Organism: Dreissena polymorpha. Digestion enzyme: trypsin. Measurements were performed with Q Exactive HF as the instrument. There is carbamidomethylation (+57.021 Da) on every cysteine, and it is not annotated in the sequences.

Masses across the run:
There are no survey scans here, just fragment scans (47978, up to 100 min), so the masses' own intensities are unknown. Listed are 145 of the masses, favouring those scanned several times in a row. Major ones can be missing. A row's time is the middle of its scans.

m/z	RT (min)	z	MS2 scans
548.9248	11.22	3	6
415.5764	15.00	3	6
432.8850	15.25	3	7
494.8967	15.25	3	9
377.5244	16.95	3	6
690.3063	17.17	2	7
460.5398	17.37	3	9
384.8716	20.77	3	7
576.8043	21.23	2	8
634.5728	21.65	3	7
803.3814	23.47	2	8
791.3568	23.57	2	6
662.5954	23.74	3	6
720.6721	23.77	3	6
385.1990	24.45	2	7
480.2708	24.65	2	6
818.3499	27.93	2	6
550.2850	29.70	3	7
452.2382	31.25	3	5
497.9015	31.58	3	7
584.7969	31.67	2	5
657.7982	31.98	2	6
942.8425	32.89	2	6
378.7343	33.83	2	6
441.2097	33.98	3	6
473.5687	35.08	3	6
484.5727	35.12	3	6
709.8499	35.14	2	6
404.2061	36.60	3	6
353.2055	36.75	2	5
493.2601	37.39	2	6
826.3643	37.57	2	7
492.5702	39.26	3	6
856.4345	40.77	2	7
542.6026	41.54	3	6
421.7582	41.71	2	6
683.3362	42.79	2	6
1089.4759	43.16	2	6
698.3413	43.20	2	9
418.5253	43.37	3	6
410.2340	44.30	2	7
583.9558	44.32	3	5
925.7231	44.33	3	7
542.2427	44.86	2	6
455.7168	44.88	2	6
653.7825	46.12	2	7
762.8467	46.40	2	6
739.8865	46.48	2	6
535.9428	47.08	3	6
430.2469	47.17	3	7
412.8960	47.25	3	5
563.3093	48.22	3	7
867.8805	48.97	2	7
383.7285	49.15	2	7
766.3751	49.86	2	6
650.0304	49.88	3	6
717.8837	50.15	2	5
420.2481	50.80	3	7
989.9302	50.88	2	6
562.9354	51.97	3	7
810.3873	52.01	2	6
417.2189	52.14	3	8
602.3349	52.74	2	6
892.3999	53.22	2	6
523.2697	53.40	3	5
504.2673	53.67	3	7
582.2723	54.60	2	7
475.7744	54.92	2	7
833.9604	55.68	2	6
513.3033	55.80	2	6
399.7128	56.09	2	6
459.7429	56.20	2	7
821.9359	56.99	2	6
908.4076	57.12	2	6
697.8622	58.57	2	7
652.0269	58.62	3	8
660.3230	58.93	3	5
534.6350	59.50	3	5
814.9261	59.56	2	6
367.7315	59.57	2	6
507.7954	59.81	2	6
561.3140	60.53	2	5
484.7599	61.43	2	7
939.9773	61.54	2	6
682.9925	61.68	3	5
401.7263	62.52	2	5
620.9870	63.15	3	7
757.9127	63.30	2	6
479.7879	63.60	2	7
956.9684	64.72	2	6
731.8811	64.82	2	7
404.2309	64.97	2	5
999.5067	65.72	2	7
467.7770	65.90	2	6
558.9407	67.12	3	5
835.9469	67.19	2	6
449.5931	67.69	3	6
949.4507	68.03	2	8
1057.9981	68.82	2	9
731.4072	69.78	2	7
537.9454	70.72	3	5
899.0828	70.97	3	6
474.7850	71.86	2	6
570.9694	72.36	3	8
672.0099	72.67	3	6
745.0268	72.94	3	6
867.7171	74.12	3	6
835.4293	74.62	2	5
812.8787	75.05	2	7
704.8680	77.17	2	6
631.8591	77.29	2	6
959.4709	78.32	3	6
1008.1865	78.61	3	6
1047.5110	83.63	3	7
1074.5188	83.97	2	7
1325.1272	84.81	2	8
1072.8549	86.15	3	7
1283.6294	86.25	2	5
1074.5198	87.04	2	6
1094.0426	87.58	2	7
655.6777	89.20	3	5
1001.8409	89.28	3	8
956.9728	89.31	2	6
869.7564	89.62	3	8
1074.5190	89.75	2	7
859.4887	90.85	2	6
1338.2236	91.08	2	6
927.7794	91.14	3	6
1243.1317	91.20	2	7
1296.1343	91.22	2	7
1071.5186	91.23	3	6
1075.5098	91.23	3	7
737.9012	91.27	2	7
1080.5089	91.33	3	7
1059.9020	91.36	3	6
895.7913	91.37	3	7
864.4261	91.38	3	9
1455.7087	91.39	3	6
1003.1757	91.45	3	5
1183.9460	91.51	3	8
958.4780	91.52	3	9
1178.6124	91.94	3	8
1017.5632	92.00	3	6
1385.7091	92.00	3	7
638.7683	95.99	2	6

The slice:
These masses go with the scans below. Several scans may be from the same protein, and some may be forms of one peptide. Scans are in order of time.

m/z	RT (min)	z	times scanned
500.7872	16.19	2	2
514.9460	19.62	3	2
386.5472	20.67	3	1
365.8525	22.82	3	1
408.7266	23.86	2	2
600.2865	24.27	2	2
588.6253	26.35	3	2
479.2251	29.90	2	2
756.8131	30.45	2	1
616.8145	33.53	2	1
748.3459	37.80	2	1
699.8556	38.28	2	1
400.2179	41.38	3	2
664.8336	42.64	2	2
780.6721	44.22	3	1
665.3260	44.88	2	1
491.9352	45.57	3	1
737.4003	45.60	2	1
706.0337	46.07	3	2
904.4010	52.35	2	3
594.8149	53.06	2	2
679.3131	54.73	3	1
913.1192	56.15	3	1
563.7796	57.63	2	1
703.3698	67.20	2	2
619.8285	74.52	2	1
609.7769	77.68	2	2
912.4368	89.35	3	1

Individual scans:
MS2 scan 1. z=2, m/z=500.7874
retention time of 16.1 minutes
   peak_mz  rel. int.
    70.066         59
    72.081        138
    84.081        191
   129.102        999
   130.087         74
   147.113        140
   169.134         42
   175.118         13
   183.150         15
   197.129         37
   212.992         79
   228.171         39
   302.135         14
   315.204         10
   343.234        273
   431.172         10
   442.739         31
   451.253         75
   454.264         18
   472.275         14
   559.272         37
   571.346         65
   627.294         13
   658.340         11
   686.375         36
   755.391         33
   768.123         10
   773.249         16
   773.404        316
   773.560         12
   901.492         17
Peak assignments:
m/z 147.11: y_1
m/z 343.23: y_3
m/z 472.28: y_4
m/z 571.35: y_5
m/z 686.38: y_6
m/z 773.40: y_7
m/z 901.49: y_8
m/z 451.25: y_8²⁺
m/z 228.17: b_2
m/z 315.20: b_3
m/z 658.34: b_6
m/z 755.39: b_7
m/z 129.10: y_1-H2O
m/z 130.09: y_1-NH3
m/z 454.26: y_4-H2O
m/z 442.74: y_8-NH3²⁺
m/z 169.13: internal PV-CO
m/z 197.13: internal PV
m/z 302.14: internal SDV
m/z 70.07: imm. P
m/z 72.08: imm. V
m/z 84.08: imm. K-NH3
Candidate: VKSDVEPVK
Confidence in the match: 99%
From: Apple domain-containing protein (DPMN_062230, A0A9D4C9F4)

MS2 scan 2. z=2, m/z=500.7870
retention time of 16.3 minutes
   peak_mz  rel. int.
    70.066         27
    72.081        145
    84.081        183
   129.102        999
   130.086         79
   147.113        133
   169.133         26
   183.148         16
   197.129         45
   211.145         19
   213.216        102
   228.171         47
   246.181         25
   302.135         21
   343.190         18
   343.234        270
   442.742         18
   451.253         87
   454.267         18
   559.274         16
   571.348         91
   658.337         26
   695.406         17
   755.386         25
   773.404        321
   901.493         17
The same precursor as scan 1 and at about the same time. Shared peaks include that scan's b_6, b_7, y_1, y_3, y_5, y_7, y_8 and y_8²⁺.
Peak assignments:
m/z 147.11: y_1
m/z 246.18: y_2
m/z 343.23: y_3
m/z 571.35: y_5
m/z 773.40: y_7
m/z 901.49: y_8
m/z 451.25: y_8²⁺
m/z 228.17: b_2
m/z 658.34: b_6
m/z 755.39: b_7
m/z 129.10: y_1-H2O
m/z 130.09: y_1-NH3
m/z 454.27: y_4-H2O
m/z 442.74: y_8-NH3²⁺
m/z 211.15: b_2-NH3
m/z 169.13: internal PV-CO
m/z 197.13: internal PV
m/z 302.14: internal SDV
m/z 70.07: imm. P
m/z 72.08: imm. V
m/z 84.08: imm. K-NH3
Candidate: VKSDVEPVK
Confidence in the match: 99%
From: Apple domain-containing protein (DPMN_062230, A0A9D4C9F4)

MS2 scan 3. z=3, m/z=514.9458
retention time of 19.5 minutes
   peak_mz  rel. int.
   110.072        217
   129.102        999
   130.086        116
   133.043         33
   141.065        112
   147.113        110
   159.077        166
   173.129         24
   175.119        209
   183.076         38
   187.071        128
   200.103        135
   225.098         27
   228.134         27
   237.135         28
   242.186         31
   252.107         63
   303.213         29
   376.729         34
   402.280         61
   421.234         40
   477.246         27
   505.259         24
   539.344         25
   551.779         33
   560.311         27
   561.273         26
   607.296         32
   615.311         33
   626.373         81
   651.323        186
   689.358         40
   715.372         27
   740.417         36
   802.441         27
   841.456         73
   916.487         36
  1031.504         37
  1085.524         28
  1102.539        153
Peak assignments:
m/z 147.11: y_1
m/z 560.31: y_5
m/z 689.36: y_6
m/z 802.44: y_7
m/z 916.49: y_8
m/z 1031.50: y_9
m/z 1102.54: y_10
m/z 551.78: y_10²⁺
m/z 651.32: y_12²⁺
m/z 715.37: y_13²⁺
m/z 242.19: b_2
m/z 129.10: y_1-H2O
m/z 130.09: y_1-NH3
m/z 1085.52: y_10-NH3
m/z 607.30: y_11-NH3²⁺
Candidate: LKAQADNLEREGAK
Confidence in the match: 99%
From: Apple domain-containing protein (DPMN_062230, A0A9D4C9F4)

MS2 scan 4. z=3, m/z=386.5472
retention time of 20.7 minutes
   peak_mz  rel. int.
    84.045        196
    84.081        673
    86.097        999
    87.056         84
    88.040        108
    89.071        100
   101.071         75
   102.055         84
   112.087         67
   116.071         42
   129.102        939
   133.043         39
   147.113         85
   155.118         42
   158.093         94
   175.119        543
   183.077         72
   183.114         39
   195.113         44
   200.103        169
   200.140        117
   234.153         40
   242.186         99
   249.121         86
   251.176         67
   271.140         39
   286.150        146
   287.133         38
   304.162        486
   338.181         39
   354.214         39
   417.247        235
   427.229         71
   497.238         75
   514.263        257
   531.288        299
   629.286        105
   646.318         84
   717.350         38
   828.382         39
Compared with scan 3, the neutral mass is about 385.20 Da lighter. The peaks in common include that scan's b_2. Shifted by that mass: that scan's y_5 to 175.12 (y_1 here), y_6 to 304.16 (y_2 here), y_7 to 417.25 (y_3 here), y_8 to 531.29 (y_4 here), y_9 to 646.32 (y_5 here).
Peak assignments:
m/z 175.12: y_1
m/z 304.16: y_2
m/z 417.25: y_3
m/z 531.29: y_4
m/z 646.32: y_5
m/z 717.35: y_6
m/z 242.19: b_2
m/z 158.09: y_1-NH3
m/z 286.15: y_2-H2O
m/z 287.13: y_2-NH3
m/z 514.26: y_4-NH3
m/z 629.29: y_5-NH3
m/z 828.38: y_7-NH3
m/z 200.10: internal AQ
m/z 200.14: internal KA
m/z 271.14: internal AQA
m/z 84.05: imm. E-H2O
m/z 84.08: imm. K-NH3
m/z 86.10: imm. L/I
m/z 87.06: imm. N
m/z 88.04: imm. D
m/z 101.07: imm. Q
m/z 102.06: imm. E
m/z 112.09: imm. R-NH3
Candidate: LKAQADNLER
Confidence in the match: 95%
From: Apple domain-containing protein (DPMN_062230, A0A9D4C9F4)

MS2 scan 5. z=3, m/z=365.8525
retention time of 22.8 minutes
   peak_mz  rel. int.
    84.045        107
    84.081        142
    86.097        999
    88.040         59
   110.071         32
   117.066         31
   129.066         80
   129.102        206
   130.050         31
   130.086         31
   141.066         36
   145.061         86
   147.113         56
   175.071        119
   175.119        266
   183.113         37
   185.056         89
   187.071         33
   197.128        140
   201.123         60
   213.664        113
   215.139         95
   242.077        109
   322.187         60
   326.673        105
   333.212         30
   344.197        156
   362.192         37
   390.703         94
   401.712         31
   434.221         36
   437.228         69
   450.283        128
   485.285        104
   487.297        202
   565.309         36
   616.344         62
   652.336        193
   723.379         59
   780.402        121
Peak assignments:
m/z 175.12: y_1
m/z 322.19: y_2
m/z 450.28: y_3
m/z 565.31: y_4
m/z 652.34: y_5
m/z 326.67: y_5²⁺
m/z 723.38: y_6
m/z 362.19: y_6²⁺
m/z 780.40: y_7
m/z 390.70: y_7²⁺
m/z 434.22: y_8²⁺
m/z 201.12: a_2
m/z 117.07: internal SG-CO
m/z 129.07: internal GA
m/z 145.06: internal SG
m/z 84.08: imm. K-NH3
m/z 86.10: imm. L/I
m/z 88.04: imm. D
Candidate: IDSGASDKFR
Confidence in the match: 99%
From: Cadherin domain-containing protein (DPMN_035204, A0A9D4MA46)

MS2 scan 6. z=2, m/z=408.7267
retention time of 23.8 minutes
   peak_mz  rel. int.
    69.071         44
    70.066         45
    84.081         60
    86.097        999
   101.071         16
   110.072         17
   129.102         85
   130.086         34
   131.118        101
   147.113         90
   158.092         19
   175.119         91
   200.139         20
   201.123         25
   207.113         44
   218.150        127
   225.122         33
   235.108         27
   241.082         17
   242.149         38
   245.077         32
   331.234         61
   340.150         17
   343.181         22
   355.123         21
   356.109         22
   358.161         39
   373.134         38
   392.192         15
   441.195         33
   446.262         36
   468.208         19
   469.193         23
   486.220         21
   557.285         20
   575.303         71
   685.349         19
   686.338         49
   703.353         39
Peak assignments:
m/z 147.11: y_1
m/z 218.15: y_2
m/z 331.23: y_3
m/z 446.26: y_4
m/z 575.30: y_5
m/z 242.15: b_2
m/z 486.22: b_4
m/z 129.10: y_1-H2O
m/z 130.09: y_1-NH3
m/z 200.14: y_2-H2O
m/z 201.12: y_2-NH3
m/z 685.35: y_6-H2O
m/z 686.34: y_6-NH3
m/z 343.18: y_6-H2O²⁺
m/z 225.12: b_2-NH3
m/z 468.21: b_4-H2O
m/z 469.19: b_4-NH3
m/z 245.08: internal ED
m/z 340.15: internal EDI-H2O
m/z 355.12: internal QED-H2O
m/z 358.16: internal EDI
m/z 373.13: internal QED
m/z 84.08: imm. K-NH3
m/z 86.10: imm. L/I
m/z 101.07: imm. Q
Candidate: IQEDIAK
Confidence in the match: 99%
From: Apple domain-containing protein (DPMN_062230, A0A9D4C9F4)

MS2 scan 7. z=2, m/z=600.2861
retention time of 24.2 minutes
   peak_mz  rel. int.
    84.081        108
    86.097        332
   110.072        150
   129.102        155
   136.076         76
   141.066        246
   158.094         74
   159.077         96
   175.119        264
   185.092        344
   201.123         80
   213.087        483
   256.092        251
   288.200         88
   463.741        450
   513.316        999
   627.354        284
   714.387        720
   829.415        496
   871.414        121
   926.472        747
Peak assignments:
m/z 175.12: y_1
m/z 288.20: y_2
m/z 513.32: y_4
m/z 627.35: y_5
m/z 714.39: y_6
m/z 829.42: y_7
m/z 926.47: y_8
m/z 463.74: y_8²⁺
m/z 159.08: b_2
m/z 158.09: y_1-NH3
m/z 141.07: b_2-H2O
m/z 256.09: b_3-H2O
m/z 185.09: internal DP-CO
m/z 213.09: internal DP
m/z 86.10: imm. L/I
Candidate: ASDPDSNPQLR
Confidence in the match: 99%
From: Cadherin domain-containing protein (DPMN_035204, A0A9D4MA46)

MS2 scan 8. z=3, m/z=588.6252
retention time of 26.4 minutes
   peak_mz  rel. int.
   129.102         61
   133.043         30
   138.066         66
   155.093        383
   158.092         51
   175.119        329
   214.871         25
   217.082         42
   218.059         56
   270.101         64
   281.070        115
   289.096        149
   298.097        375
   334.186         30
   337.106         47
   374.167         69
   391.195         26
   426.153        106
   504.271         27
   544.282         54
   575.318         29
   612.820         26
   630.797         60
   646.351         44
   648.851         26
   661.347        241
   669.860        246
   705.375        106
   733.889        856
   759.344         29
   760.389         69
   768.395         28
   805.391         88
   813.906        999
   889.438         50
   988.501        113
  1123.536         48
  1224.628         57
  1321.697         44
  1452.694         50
Peak assignments:
m/z 175.12: y_1
m/z 391.20: y_3
m/z 504.27: y_4
m/z 575.32: y_5
m/z 646.35: y_6
m/z 760.39: y_7
m/z 889.44: y_8
m/z 988.50: y_9
m/z 669.86: y_12²⁺
m/z 705.38: y_13²⁺
m/z 733.89: y_14²⁺
m/z 813.91: y_15²⁺
m/z 298.10: b_2
m/z 426.15: b_4
m/z 630.80: b_12²⁺
m/z 158.09: y_1-NH3
m/z 374.17: y_3-NH3
m/z 1224.63: y_11-NH3
m/z 612.82: y_11-NH3²⁺
m/z 1321.70: y_12-NH3
m/z 661.35: y_12-NH3²⁺
m/z 805.39: y_15-NH3²⁺
m/z 337.11: b_3-H2O
m/z 759.34: b_7-NH3
m/z 270.10: a_2
m/z 217.08: internal SE
m/z 218.06: internal CG
m/z 289.10: internal CGA
m/z 133.04: imm. C(cam)
Candidate: HCGAPPRVENAALSER
Confidence in the match: 99%
From: Sushi domain-containing protein (DPMN_150157, A0A9D4FFV8)

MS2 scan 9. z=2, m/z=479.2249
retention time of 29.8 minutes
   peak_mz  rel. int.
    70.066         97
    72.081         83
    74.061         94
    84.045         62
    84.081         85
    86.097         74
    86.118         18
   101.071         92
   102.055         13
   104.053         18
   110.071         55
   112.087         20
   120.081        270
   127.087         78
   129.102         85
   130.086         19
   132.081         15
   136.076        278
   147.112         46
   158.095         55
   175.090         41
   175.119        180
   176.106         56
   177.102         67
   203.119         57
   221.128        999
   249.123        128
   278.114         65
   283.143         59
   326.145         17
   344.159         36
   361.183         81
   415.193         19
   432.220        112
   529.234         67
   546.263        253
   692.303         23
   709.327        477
Peak assignments:
m/z 175.12: y_1
m/z 361.18: y_3
m/z 432.22: y_4
m/z 546.26: y_5
m/z 709.33: y_6
m/z 249.12: b_2
m/z 344.16: y_3-NH3
m/z 415.19: y_4-NH3
m/z 529.23: y_5-NH3
m/z 692.30: y_6-NH3
m/z 74.06: a_1
m/z 221.13: a_2
m/z 278.11: internal YN
m/z 84.05: imm. E-H2O
m/z 102.06: imm. E
m/z 112.09: imm. R-NH3
m/z 120.08: imm. F
m/z 136.08: imm. Y
Candidate: TFYNAGER
Confidence in the match: 99%
From: Sushi domain-containing protein (DPMN_150157, A0A9D4FFV8)

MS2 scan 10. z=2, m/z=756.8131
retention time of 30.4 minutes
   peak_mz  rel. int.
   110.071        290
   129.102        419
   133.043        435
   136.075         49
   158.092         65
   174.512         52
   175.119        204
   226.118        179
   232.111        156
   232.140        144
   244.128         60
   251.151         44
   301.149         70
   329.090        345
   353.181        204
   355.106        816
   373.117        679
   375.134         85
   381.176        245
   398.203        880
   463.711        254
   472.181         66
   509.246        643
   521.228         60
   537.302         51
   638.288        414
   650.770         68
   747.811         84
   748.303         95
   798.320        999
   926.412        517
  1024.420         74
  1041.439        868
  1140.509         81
Peak assignments:
m/z 175.12: y_1
m/z 232.14: y_2
m/z 509.25: y_5
m/z 638.29: y_6
m/z 798.32: y_7
m/z 926.41: y_8
m/z 463.71: y_8²⁺
m/z 1041.44: y_9
m/z 521.23: y_9²⁺
m/z 1140.51: y_10
m/z 650.77: y_11²⁺
m/z 373.12: b_3
m/z 472.18: b_4
m/z 158.09: y_1-NH3
m/z 1024.42: y_9-NH3
m/z 355.11: b_3-H2O
m/z 747.81: prec-H2O²⁺
m/z 748.30: prec-NH3²⁺
m/z 244.13: internal DK
m/z 375.13: internal CVD
m/z 133.04: imm. C(cam)
m/z 136.08: imm. Y
Candidate: [-17.0265]-QTCVDKCEGGYGR
Confidence in the match: 99%
From: Apple domain-containing protein (DPMN_062230, A0A9D4C9F4)

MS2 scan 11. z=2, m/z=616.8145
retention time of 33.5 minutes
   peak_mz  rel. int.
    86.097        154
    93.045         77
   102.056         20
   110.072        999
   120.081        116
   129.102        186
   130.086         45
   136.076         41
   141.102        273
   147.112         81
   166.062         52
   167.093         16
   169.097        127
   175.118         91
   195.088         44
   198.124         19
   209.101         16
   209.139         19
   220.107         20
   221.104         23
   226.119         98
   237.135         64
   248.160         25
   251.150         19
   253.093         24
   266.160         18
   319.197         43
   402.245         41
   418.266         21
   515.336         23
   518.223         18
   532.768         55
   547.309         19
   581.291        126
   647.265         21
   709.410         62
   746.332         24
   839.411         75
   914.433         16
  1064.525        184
Peak assignments:
m/z 147.11: y_1
m/z 248.16: y_2
m/z 319.20: y_3
m/z 418.27: y_4
m/z 547.31: y_5
m/z 839.41: y_7
m/z 1064.53: y_9
m/z 532.77: y_9²⁺
m/z 581.29: y_10²⁺
m/z 169.10: b_2
m/z 914.43: b_8
m/z 129.10: y_1-H2O
m/z 130.09: y_1-NH3
m/z 141.10: a_2
m/z 518.22: internal PQYE
m/z 647.27: internal PQYEE
m/z 746.33: internal PQYEEV
m/z 102.06: imm. E
m/z 136.08: imm. Y
Candidate: APPQYEEVATK
Confidence in the match: 99%
From: Protein-glucosylgalactosylhydroxylysine glucosidase (DPMN_096779, A0A9D4L912)

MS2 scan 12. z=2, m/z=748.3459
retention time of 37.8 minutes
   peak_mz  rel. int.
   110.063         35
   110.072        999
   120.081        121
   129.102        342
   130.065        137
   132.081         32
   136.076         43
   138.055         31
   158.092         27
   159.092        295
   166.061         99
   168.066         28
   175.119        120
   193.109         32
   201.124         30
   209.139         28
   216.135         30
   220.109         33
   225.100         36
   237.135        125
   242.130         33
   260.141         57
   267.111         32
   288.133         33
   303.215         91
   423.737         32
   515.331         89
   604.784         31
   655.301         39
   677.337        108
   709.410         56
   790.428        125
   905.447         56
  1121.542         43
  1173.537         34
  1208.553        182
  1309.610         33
Peak assignments:
m/z 303.22: y_2
m/z 677.34: y_5
m/z 790.43: y_6
m/z 905.45: y_7
m/z 1121.54: y_9
m/z 1208.55: y_10
m/z 604.78: y_10²⁺
m/z 1309.61: y_11
m/z 655.30: y_11²⁺
m/z 288.13: b_2
m/z 129.10: y_1-H2O
m/z 260.14: a_2
m/z 159.09: imm. W
Candidate: WTSTDDICVDRK
Confidence in the match: 99%
From: Sushi domain-containing protein (DPMN_150157, A0A9D4FFV8)

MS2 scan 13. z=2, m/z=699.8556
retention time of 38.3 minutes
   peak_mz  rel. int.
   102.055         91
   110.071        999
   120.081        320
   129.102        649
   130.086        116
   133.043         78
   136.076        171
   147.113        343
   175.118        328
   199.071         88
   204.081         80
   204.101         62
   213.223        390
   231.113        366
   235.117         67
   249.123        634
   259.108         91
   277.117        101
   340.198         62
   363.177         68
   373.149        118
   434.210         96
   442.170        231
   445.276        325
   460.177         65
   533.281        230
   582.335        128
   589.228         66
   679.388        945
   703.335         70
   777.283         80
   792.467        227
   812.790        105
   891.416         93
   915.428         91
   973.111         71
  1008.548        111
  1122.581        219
Peak assignments:
m/z 147.11: y_1
m/z 445.28: y_5
m/z 582.34: y_6
m/z 679.39: y_7
m/z 340.20: y_7²⁺
m/z 792.47: y_8
m/z 1008.55: y_10
m/z 1122.58: y_11
m/z 277.12: b_2
m/z 129.10: y_1-H2O
m/z 130.09: y_1-NH3
m/z 259.11: b_2-H2O
m/z 373.15: b_3-H2O
m/z 460.18: b_4-H2O
m/z 589.23: b_5-H2O
m/z 102.06: a_1
m/z 249.12: a_2
m/z 235.12: internal PH
m/z 363.18: internal PHGA
m/z 533.28: internal PHGAAV
m/z 110.07: imm. H
m/z 120.08: imm. F
Candidate: EFNSELPHGAAVK
Confidence in the match: 99%
From: Sushi domain-containing protein (DPMN_150157, A0A9D4FFV8)

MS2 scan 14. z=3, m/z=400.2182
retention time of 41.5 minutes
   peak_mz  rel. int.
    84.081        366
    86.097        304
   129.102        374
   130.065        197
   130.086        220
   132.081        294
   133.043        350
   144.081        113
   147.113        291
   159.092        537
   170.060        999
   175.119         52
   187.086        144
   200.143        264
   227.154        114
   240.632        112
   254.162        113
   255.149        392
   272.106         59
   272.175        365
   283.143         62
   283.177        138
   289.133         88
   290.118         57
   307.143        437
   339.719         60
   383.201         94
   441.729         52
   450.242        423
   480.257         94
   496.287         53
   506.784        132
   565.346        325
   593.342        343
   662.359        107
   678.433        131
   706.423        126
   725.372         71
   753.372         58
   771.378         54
Peak assignments:
m/z 147.11: y_1
m/z 307.14: y_2
m/z 450.24: y_7²⁺
m/z 506.78: y_8²⁺
m/z 129.10: y_1-H2O
m/z 130.09: y_1-NH3
m/z 289.13: y_2-H2O
m/z 290.12: y_2-NH3
m/z 441.73: y_7-NH3²⁺
m/z 272.18: a_2
m/z 383.20: internal PRE
m/z 480.26: internal PREP
m/z 496.29: internal LPRE
m/z 593.34: internal PREPI
m/z 753.37: internal PREPIC
m/z 84.08: imm. K-NH3
m/z 86.10: imm. L/I
m/z 133.04: imm. C(cam)
m/z 159.09: imm. W
Candidate: WLPREPICK
Confidence in the match: 99%
From: Sushi domain-containing protein (DPMN_150157, A0A9D4FFV8)

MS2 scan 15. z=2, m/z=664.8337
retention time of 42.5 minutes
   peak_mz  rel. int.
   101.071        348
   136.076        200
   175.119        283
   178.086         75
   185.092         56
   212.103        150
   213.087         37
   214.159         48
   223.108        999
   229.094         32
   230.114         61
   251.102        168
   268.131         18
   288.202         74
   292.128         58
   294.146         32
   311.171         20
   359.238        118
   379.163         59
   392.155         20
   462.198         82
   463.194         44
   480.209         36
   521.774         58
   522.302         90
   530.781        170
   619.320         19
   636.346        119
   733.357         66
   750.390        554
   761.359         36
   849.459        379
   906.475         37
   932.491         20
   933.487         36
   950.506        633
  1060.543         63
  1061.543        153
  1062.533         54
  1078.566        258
Peak assignments:
m/z 175.12: y_1
m/z 288.20: y_2
m/z 359.24: y_3
m/z 522.30: y_4
m/z 636.35: y_5
m/z 750.39: y_6
m/z 849.46: y_7
m/z 950.51: y_8
m/z 1078.57: y_9
m/z 251.10: b_2
m/z 379.16: b_3
m/z 480.21: b_4
m/z 619.32: y_5-NH3
m/z 733.36: y_6-NH3
m/z 932.49: y_8-H2O
m/z 933.49: y_8-NH3
m/z 1061.54: y_9-NH3
m/z 530.78: y_9-H2O²⁺
m/z 462.20: b_4-H2O
m/z 223.11: a_2
m/z 212.10: internal QT-H2O
m/z 229.09: internal NN
m/z 230.11: internal QT
m/z 292.13: internal YQ
m/z 392.16: internal NNY
m/z 463.19: internal NNYA
m/z 101.07: imm. Q
m/z 136.08: imm. Y
Candidate: SYQTVNNYAIR
Confidence in the match: 99%
From: Apple domain-containing protein (DPMN_062230, A0A9D4C9F4)

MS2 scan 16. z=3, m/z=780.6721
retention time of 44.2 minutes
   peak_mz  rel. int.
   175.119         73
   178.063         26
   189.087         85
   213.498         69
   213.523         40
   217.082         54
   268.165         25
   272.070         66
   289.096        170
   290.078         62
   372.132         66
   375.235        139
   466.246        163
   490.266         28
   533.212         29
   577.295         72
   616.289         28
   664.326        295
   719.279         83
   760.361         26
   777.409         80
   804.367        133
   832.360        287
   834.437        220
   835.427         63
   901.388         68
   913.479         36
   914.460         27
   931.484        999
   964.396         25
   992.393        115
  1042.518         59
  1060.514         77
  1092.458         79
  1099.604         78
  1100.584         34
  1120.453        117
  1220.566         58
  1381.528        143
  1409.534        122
Peak assignments:
m/z 175.12: y_1
m/z 375.24: y_3
m/z 490.27: y_4
m/z 577.30: y_5
m/z 664.33: y_6
m/z 777.41: y_7
m/z 834.44: y_8
m/z 931.48: y_9
m/z 466.25: y_9²⁺
m/z 1060.51: y_10
m/z 1220.57: y_11
m/z 217.08: b_2
m/z 533.21: b_4
m/z 719.28: b_6
m/z 832.36: b_7
m/z 992.39: b_8
m/z 1120.45: b_9
m/z 1409.53: b_11
m/z 913.48: y_9-H2O
m/z 914.46: y_9-NH3
m/z 1042.52: y_10-H2O
m/z 189.09: a_2
m/z 804.37: a_7
m/z 964.40: a_8
m/z 1092.46: a_9
m/z 1381.53: a_11
m/z 268.17: internal PGL
m/z 272.07: internal EC-H2O
m/z 289.10: internal CQ
m/z 290.08: internal EC
Candidate: SECREGICQCEPGLSSDSLR
Confidence in the match: 99%
From: Apple domain-containing protein (DPMN_062230, A0A9D4C9F4)

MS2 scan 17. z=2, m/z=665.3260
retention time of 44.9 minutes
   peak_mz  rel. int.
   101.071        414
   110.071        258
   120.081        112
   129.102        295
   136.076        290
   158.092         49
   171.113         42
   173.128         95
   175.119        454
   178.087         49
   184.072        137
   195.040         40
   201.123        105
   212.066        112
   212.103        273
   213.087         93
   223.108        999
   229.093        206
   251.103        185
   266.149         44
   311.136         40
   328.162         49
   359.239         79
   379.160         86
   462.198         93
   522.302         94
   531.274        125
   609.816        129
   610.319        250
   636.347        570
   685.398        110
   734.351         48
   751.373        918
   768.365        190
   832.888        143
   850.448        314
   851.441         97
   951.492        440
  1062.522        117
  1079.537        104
Against scan 15, this peptide measures about 0.98 Da heavier. The peaks in common include scan 15's b_2, b_3, y_1, y_3, y_4 and y_5. Moved by the same mass: scan 15's y_6 to 751.37, y_7 to 850.45, y_8 to 951.49, y_9 to 1079.54.
Peak assignments:
m/z 175.12: y_1
m/z 359.24: y_3
m/z 522.30: y_4
m/z 636.35: y_5
m/z 751.37: y_6
m/z 850.45: y_7
m/z 951.49: y_8
m/z 1079.54: y_9
m/z 251.10: b_2
m/z 379.16: b_3
m/z 158.09: y_1-NH3
m/z 734.35: y_6-NH3
m/z 1062.52: y_9-NH3
m/z 531.27: y_9-H2O²⁺
m/z 462.20: b_4-H2O
m/z 223.11: a_2
m/z 173.13: internal TV-CO
m/z 201.12: internal TV
m/z 101.07: imm. Q
m/z 136.08: imm. Y
Candidate: SYQTVN[+0.9840]NYAIR
Confidence in the match: 98%
From: Apple domain-containing protein (DPMN_062230, A0A9D4C9F4)

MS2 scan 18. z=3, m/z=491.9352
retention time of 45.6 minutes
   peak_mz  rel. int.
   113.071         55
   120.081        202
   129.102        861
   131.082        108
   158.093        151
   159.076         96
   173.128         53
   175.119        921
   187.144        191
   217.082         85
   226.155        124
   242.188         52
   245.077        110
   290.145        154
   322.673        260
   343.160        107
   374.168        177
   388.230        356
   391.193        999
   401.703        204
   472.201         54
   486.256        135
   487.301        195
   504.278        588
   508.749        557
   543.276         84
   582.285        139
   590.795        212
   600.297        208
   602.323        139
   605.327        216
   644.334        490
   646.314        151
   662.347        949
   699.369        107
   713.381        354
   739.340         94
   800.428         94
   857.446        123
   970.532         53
Peak assignments:
m/z 175.12: y_1
m/z 290.15: y_2
m/z 391.19: y_3
m/z 504.28: y_4
m/z 605.33: y_5
m/z 662.35: y_6
m/z 242.19: b_2
m/z 486.26: b_4
m/z 713.38: b_7
m/z 970.53: b_10
m/z 158.09: y_1-NH3
m/z 374.17: y_3-NH3
m/z 644.33: y_6-H2O
m/z 322.67: y_6-H2O²⁺
m/z 800.43: y_8-H2O
m/z 857.45: y_9-H2O
m/z 543.28: y_11-H2O²⁺
m/z 131.08: internal GT-CO
m/z 159.08: internal GT
m/z 217.08: internal TD
m/z 245.08: internal ED
m/z 343.16: internal DLGG
Candidate: IKEDLGGVGTITDR
Confidence in the match: 98%
From: Apple domain-containing protein (DPMN_062230, A0A9D4C9F4)

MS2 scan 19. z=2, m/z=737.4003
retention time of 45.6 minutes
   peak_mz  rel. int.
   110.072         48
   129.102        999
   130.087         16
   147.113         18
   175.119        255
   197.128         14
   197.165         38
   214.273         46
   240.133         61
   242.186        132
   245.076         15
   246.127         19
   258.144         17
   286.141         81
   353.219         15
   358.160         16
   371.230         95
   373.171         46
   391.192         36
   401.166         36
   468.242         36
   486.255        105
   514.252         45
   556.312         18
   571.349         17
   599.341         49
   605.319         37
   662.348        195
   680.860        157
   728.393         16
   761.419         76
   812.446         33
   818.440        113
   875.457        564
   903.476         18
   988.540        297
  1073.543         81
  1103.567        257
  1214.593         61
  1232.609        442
The same neutral mass as scan 18, at another charge and at about the same time. The peaks in common include scan 18's b_2, b_4, y_1, y_3, y_5 and y_6.
Peak assignments:
m/z 175.12: y_1
m/z 391.19: y_3
m/z 605.32: y_5
m/z 662.35: y_6
m/z 761.42: y_7
m/z 818.44: y_8
m/z 875.46: y_9
m/z 988.54: y_10
m/z 1103.57: y_11
m/z 1232.61: y_12
m/z 680.86: y_13²⁺
m/z 242.19: b_2
m/z 371.23: b_3
m/z 486.26: b_4
m/z 599.34: b_5
m/z 812.45: b_8
m/z 1214.59: y_12-H2O
m/z 353.22: b_3-H2O
m/z 468.24: b_4-H2O
m/z 728.39: prec-H2O²⁺
m/z 240.13: internal KE-H2O
m/z 245.08: internal ED
m/z 258.14: internal KE
m/z 286.14: internal DLG
m/z 358.16: internal EDL
m/z 373.17: internal KED
Candidate: IKEDLGGVGTITDR
Confidence in the match: 99%
From: Apple domain-containing protein (DPMN_062230, A0A9D4C9F4)

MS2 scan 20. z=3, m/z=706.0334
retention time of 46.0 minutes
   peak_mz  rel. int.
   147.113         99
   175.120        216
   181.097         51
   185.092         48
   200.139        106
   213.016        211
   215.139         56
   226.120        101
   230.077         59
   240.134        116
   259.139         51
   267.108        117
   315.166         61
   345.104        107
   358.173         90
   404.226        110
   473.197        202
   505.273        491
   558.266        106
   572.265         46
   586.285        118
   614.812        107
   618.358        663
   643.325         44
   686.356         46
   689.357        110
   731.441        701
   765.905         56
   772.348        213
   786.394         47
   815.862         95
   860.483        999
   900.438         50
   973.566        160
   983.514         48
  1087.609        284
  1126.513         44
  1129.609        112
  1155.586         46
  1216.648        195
Peak assignments:
m/z 175.12: y_1
m/z 404.23: y_3
m/z 505.27: y_4
m/z 618.36: y_5
m/z 731.44: y_6
m/z 860.48: y_7
m/z 973.57: y_8
m/z 1087.61: y_9
m/z 1216.65: y_10
m/z 765.91: y_13²⁺
m/z 358.17: b_3
m/z 473.20: b_4
m/z 586.29: b_5
m/z 772.35: b_7
m/z 900.44: b_8
m/z 572.27: b_10²⁺
m/z 259.14: y_2-NH3
m/z 226.12: b_2-NH3
m/z 1126.51: b_10-NH3
m/z 215.14: internal IT
m/z 230.08: internal ND
m/z 315.17: internal GEK
m/z 345.10: internal NDD
Candidate: KNDDIGEKENIEIITQTR
Confidence in the match: 99%
From: Sushi domain-containing protein (DPMN_150157, A0A9D4FFV8)

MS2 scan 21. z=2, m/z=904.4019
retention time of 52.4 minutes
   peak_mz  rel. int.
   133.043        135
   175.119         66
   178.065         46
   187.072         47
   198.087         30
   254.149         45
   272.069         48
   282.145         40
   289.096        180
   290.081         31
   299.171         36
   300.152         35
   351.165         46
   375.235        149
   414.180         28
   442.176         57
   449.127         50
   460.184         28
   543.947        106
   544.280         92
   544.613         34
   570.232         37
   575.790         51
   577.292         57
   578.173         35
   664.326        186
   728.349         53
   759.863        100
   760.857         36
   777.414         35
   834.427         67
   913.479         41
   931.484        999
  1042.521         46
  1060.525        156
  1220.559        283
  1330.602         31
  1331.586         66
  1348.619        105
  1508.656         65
Against scan 16, the neutral mass is about 532.21 Da lighter. Recurring here: that scan's y_3, y_5, y_6, y_7, y_8, y_9, y_10 and y_11. Shifted by that mass: scan 16's b_6 to 187.07 (b_2 here), b_7 to 300.15 (b_3 here), b_8 to 460.18 (b_4 here).
Peak assignments:
m/z 175.12: y_1
m/z 375.24: y_3
m/z 577.29: y_5
m/z 664.33: y_6
m/z 777.41: y_7
m/z 834.43: y_8
m/z 931.48: y_9
m/z 1060.53: y_10
m/z 1220.56: y_11
m/z 1348.62: y_12
m/z 1508.66: y_13
m/z 187.07: b_2
m/z 300.15: b_3
m/z 460.18: b_4
m/z 913.48: y_9-H2O
m/z 1042.52: y_10-H2O
m/z 1330.60: y_12-H2O
m/z 1331.59: y_12-NH3
m/z 282.15: b_3-H2O
m/z 442.18: b_4-H2O
m/z 570.23: b_5-H2O
m/z 272.07: internal CE-H2O
m/z 289.10: internal CQ
m/z 290.08: internal CE
m/z 449.13: internal CQC
m/z 578.17: internal CQCE
m/z 133.04: imm. C(cam)
Candidate: EGICQCEPGLSSDSLR
Confidence in the match: 99%
From: Apple domain-containing protein (DPMN_062230, A0A9D4C9F4)

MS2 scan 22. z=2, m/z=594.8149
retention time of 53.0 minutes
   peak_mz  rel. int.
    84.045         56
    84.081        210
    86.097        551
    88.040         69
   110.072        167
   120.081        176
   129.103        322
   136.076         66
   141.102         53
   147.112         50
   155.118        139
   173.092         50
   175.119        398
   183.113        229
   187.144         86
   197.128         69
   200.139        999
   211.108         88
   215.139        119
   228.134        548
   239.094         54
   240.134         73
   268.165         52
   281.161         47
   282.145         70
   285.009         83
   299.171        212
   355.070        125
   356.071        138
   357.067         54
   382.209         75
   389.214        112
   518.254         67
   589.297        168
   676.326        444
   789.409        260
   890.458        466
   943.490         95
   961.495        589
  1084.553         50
Peak assignments:
m/z 175.12: y_1
m/z 389.21: y_3
m/z 518.25: y_4
m/z 589.30: y_5
m/z 676.33: y_6
m/z 789.41: y_7
m/z 890.46: y_8
m/z 961.50: y_9
m/z 228.13: b_2
m/z 299.17: b_3
m/z 943.49: y_9-H2O
m/z 211.11: b_2-NH3
m/z 281.16: b_3-H2O
m/z 282.15: b_3-NH3
m/z 382.21: b_4-H2O
m/z 200.14: a_2
m/z 173.09: internal AT
m/z 187.14: internal TL-CO
m/z 197.13: internal TL-H2O
m/z 215.14: internal TL
m/z 84.05: imm. E-H2O
m/z 86.10: imm. L/I
m/z 88.04: imm. D
Candidate: NLATLSAEVDR
Confidence in the match: 99%
From: Apple domain-containing protein (DPMN_062230, A0A9D4C9F4)

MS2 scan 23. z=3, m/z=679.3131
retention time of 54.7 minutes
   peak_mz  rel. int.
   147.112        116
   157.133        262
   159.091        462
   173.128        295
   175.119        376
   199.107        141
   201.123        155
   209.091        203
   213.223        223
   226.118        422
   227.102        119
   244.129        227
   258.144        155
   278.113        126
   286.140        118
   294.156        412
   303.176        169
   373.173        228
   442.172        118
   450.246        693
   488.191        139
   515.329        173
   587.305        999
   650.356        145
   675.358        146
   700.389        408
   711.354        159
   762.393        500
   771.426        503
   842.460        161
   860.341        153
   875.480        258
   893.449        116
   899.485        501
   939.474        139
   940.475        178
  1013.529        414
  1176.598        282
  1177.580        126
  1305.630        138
Peak assignments:
m/z 175.12: y_1
m/z 303.18: y_2
m/z 450.25: y_3
m/z 587.31: y_4
m/z 294.16: y_4²⁺
m/z 700.39: y_5
m/z 771.43: y_6
m/z 842.46: y_7
m/z 899.49: y_8
m/z 1013.53: y_9
m/z 1176.60: y_10
m/z 1305.63: y_11
m/z 244.13: b_2
m/z 373.17: b_3
m/z 860.34: b_7
m/z 226.12: b_2-H2O
m/z 227.10: b_2-NH3
m/z 258.14: internal KE
m/z 278.11: internal YN
m/z 159.09: imm. W
Candidate: DKEDGWEYNGAAIHFQR
Confidence in the match: 99%
From: Apple domain-containing protein (DPMN_062230, A0A9D4C9F4)

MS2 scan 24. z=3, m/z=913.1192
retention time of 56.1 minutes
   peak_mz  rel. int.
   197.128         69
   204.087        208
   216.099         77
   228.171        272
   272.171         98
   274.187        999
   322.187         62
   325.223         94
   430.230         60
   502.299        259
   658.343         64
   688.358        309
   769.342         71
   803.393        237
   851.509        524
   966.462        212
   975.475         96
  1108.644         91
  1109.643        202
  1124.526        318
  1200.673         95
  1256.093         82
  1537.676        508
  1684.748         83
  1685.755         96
Peak assignments:
m/z 274.19: y_2
m/z 502.30: y_4
m/z 688.36: y_6
m/z 803.39: y_7
m/z 966.46: y_8
m/z 1124.53: y_10
m/z 1537.68: y_14
m/z 769.34: y_14²⁺
m/z 1684.75: y_15
m/z 228.17: b_2
m/z 430.23: b_4
m/z 658.34: b_6
m/z 1200.67: b_11
m/z 197.13: internal PV
m/z 325.22: internal PVK
m/z 1685.76: y_15 iso1
Candidate: VKSDVEPVKAFPSNDGTYDADLDVR
Confidence in the match: 90%
From: Apple domain-containing protein (DPMN_062230, A0A9D4C9F4)

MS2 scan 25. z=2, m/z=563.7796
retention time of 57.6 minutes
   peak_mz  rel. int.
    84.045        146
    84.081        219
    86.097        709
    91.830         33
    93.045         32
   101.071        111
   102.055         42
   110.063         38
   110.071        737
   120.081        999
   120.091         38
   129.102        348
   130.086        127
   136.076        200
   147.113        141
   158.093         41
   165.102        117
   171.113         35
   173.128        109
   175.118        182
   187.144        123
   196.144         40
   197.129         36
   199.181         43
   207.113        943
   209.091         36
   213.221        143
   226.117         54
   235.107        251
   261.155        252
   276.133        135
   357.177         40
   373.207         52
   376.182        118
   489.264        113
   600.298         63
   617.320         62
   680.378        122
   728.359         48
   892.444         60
Peak assignments:
m/z 147.11: y_1
m/z 261.16: y_2
m/z 376.18: y_3
m/z 489.26: y_4
m/z 617.32: y_5
m/z 892.44: y_7
m/z 235.11: b_2
m/z 129.10: y_1-H2O
m/z 130.09: y_1-NH3
m/z 600.30: y_5-NH3
m/z 728.36: y_6-NH3
m/z 207.11: a_2
m/z 276.13: internal FQ
m/z 357.18: internal QLD
m/z 84.05: imm. Q-NH3
m/z 84.08: imm. K-NH3
m/z 86.10: imm. L/I
m/z 101.07: imm. Q
m/z 120.08: imm. F
Candidate: SFFQQLDNK
Confidence in the match: 99%
From: Protein-glucosylgalactosylhydroxylysine glucosidase (DPMN_096779, A0A9D4L912)

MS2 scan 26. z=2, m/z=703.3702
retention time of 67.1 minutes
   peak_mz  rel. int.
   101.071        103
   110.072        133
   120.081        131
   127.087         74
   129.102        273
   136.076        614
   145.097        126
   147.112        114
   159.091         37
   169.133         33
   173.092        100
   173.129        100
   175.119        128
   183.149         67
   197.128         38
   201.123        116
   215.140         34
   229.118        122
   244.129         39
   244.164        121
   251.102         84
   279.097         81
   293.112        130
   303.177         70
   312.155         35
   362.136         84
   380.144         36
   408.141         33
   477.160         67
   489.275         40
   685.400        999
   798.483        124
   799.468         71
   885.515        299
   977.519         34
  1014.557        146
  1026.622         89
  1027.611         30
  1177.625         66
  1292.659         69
Peak assignments:
m/z 175.12: y_1
m/z 303.18: y_3
m/z 489.28: y_5
m/z 685.40: y_7
m/z 798.48: y_8
m/z 885.52: y_9
m/z 1014.56: y_10
m/z 1177.63: y_11
m/z 1292.66: y_12
m/z 229.12: b_2
m/z 201.12: a_2
m/z 169.13: internal PV-CO
m/z 197.13: internal PV
m/z 251.10: internal DY-CO
m/z 279.10: internal DY
m/z 293.11: internal YE
m/z 362.14: internal YES-H2O
m/z 380.14: internal YES
m/z 408.14: internal DYE
m/z 136.08: imm. Y
Candidate: IDYESLPVSVAGR
Confidence in the match: 99%
From: Cadherin domain-containing protein (DPMN_035204, A0A9D4MA46)

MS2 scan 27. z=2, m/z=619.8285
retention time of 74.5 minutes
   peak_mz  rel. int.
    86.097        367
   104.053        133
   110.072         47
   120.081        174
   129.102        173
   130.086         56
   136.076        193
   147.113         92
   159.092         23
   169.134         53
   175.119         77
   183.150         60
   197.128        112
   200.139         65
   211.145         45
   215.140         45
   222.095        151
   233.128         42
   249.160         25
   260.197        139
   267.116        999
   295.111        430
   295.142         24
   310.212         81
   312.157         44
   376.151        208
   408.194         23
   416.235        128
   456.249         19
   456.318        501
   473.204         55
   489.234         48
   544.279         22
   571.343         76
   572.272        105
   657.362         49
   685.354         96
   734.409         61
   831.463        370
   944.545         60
Peak assignments:
m/z 147.11: y_1
m/z 260.20: y_2
m/z 456.32: y_4
m/z 571.34: y_5
m/z 734.41: y_6
m/z 831.46: y_7
m/z 416.24: y_7²⁺
m/z 944.55: y_8
m/z 295.11: b_2
m/z 408.19: b_3
m/z 129.10: y_1-H2O
m/z 130.09: y_1-NH3
m/z 267.12: a_2
m/z 169.13: internal PV-CO
m/z 183.15: internal LP-CO
m/z 197.13: internal PV
m/z 211.15: internal LP
m/z 310.21: internal PVL
m/z 312.16: internal DPV
m/z 376.15: internal PYD
m/z 473.20: internal PYDP
m/z 489.23: internal LPYD
m/z 572.27: internal PYDPV
m/z 685.35: internal PYDPVL
m/z 86.10: imm. L/I
m/z 104.05: imm. M
m/z 136.08: imm. Y
Candidate: MYLPYDPVLK
Confidence in the match: 99%
From: Protein-glucosylgalactosylhydroxylysine glucosidase (DPMN_096779, A0A9D4L912)

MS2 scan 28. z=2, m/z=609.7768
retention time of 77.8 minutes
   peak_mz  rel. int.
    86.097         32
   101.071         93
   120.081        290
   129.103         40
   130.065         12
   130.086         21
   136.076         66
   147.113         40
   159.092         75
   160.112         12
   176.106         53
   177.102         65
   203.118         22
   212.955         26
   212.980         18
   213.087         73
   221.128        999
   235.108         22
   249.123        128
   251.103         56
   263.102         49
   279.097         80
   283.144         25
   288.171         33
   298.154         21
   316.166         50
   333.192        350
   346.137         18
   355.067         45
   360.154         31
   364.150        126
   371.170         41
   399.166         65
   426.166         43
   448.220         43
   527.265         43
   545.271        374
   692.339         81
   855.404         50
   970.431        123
Peak assignments:
m/z 147.11: y_1
m/z 333.19: y_2
m/z 448.22: y_3
m/z 545.27: y_4
m/z 692.34: y_5
m/z 855.40: y_6
m/z 970.43: y_7
m/z 249.12: b_2
m/z 364.15: b_3
m/z 129.10: y_1-H2O
m/z 130.09: y_1-NH3
m/z 316.17: y_2-NH3
m/z 527.27: y_4-H2O
m/z 346.14: b_3-H2O
m/z 221.13: a_2
m/z 213.09: internal PD
m/z 235.11: internal FD-CO
m/z 251.10: internal DY-CO
m/z 263.10: internal FD
m/z 279.10: internal DY
m/z 360.15: internal FPD
m/z 399.17: internal PDW
m/z 426.17: internal FDY
m/z 120.08: imm. F
m/z 136.08: imm. Y
m/z 159.09: imm. W
Candidate: TFDYFPDWK
Confidence in the match: 99%
From: Apple domain-containing protein (DPMN_062230, A0A9D4C9F4)

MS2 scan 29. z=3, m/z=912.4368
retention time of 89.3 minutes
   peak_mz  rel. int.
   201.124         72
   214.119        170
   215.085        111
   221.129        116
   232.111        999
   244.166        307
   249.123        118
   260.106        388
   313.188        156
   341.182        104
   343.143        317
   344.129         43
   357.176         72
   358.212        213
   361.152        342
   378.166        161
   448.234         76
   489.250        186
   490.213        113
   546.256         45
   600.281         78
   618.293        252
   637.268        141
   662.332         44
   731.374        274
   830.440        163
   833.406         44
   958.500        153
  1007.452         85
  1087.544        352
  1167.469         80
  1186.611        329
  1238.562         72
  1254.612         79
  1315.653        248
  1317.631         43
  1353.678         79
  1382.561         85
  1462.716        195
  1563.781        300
Peak assignments:
m/z 448.23: y_3
m/z 662.33: y_5
m/z 1007.45: y_8
m/z 1167.47: y_9
m/z 1382.56: y_12
m/z 214.12: b_2
m/z 313.19: b_3
Candidate: NVVVGGVVYYMGIGSACTEDVDICR at M+2
Confidence in the match: 90%
From: Apple domain-containing protein (DPMN_062230, A0A9D4C9F4)

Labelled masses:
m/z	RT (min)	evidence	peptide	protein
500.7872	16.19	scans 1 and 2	VKSDVEPVK	Apple domain-containing protein (A0A9D4C9F4)
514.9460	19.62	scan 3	LKAQADNLEREGAK	Apple domain-containing protein (A0A9D4C9F4)
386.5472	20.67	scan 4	LKAQADNLER	Apple domain-containing protein (A0A9D4C9F4)
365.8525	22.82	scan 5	IDSGASDKFR	Cadherin domain-containing protein (A0A9D4MA46)
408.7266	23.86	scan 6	IQEDIAK	Apple domain-containing protein (A0A9D4C9F4)
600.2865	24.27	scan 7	ASDPDSNPQLR	Cadherin domain-containing protein (A0A9D4MA46)
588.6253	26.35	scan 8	HCGAPPRVENAALSER	Sushi domain-containing protein (A0A9D4FFV8)
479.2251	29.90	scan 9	TFYNAGER	Sushi domain-containing protein (A0A9D4FFV8)
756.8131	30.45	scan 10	[-17.0265]-QTCVDKCEGGYGR	Apple domain-containing protein (A0A9D4C9F4)
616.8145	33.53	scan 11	APPQYEEVATK	Protein-glucosylgalactosylhydroxylysine glucosidase (A0A9D4L912)
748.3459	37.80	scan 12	WTSTDDICVDRK	Sushi domain-containing protein (A0A9D4FFV8)
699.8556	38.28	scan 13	EFNSELPHGAAVK	Sushi domain-containing protein (A0A9D4FFV8)
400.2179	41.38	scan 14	WLPREPICK	Sushi domain-containing protein (A0A9D4FFV8)
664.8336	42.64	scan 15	SYQTVNNYAIR	Apple domain-containing protein (A0A9D4C9F4)
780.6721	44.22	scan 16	SECREGICQCEPGLSSDSLR	Apple domain-containing protein (A0A9D4C9F4)
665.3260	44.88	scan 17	SYQTVN[+0.9840]NYAIR	Apple domain-containing protein (A0A9D4C9F4)
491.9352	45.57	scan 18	IKEDLGGVGTITDR	Apple domain-containing protein (A0A9D4C9F4)
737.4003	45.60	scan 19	IKEDLGGVGTITDR	Apple domain-containing protein (A0A9D4C9F4)
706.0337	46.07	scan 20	KNDDIGEKENIEIITQTR	Sushi domain-containing protein (A0A9D4FFV8)
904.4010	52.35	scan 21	EGICQCEPGLSSDSLR	Apple domain-containing protein (A0A9D4C9F4)
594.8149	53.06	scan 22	NLATLSAEVDR	Apple domain-containing protein (A0A9D4C9F4)
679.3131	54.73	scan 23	DKEDGWEYNGAAIHFQR	Apple domain-containing protein (A0A9D4C9F4)
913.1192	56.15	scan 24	VKSDVEPVKAFPSNDGTYDADLDVR	Apple domain-containing protein (A0A9D4C9F4)
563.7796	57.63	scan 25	SFFQQLDNK	Protein-glucosylgalactosylhydroxylysine glucosidase (A0A9D4L912)
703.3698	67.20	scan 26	IDYESLPVSVAGR	Cadherin domain-containing protein (A0A9D4MA46)
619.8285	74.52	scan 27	MYLPYDPVLK	Protein-glucosylgalactosylhydroxylysine glucosidase (A0A9D4L912)
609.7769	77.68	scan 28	TFDYFPDWK	Apple domain-containing protein (A0A9D4C9F4)
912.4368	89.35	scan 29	NVVVGGVVYYMGIGSACTEDVDICR at M+2	Apple domain-containing protein (A0A9D4C9F4)

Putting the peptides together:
- Scans 1, 2, 3, 4, 6, 10, 15, 16, 17, 18, 19, 21, 22, 23, 24, 28 and 29: 14 peptides of Apple domain-containing protein (DPMN_062230, A0A9D4C9F4). These scans cover residues 44-75, 146-159, 168-192, 196-239, 268-276 and 284-325 of its 329 residues.
- Scans 5, 7 and 26: 3 peptides of Cadherin domain-containing protein (DPMN_035204, A0A9D4MA46). These scans cover residues 169-179, 660-672 and 750-759 of its 1922 residues.
- Scans 8, 9, 12, 13, 14 and 20: 6 peptides of Sushi domain-containing protein (DPMN_150157, A0A9D4FFV8). These scans cover residues 42-49, 258-273, 310-338, 383-395 and 418-426 of its 500 residues.
- Scans 11, 25 and 27: 3 peptides of Protein-glucosylgalactosylhydroxylysine glucosidase (DPMN_096779, A0A9D4L912). These scans cover residues 501-521 and 594-602 of its 742 residues.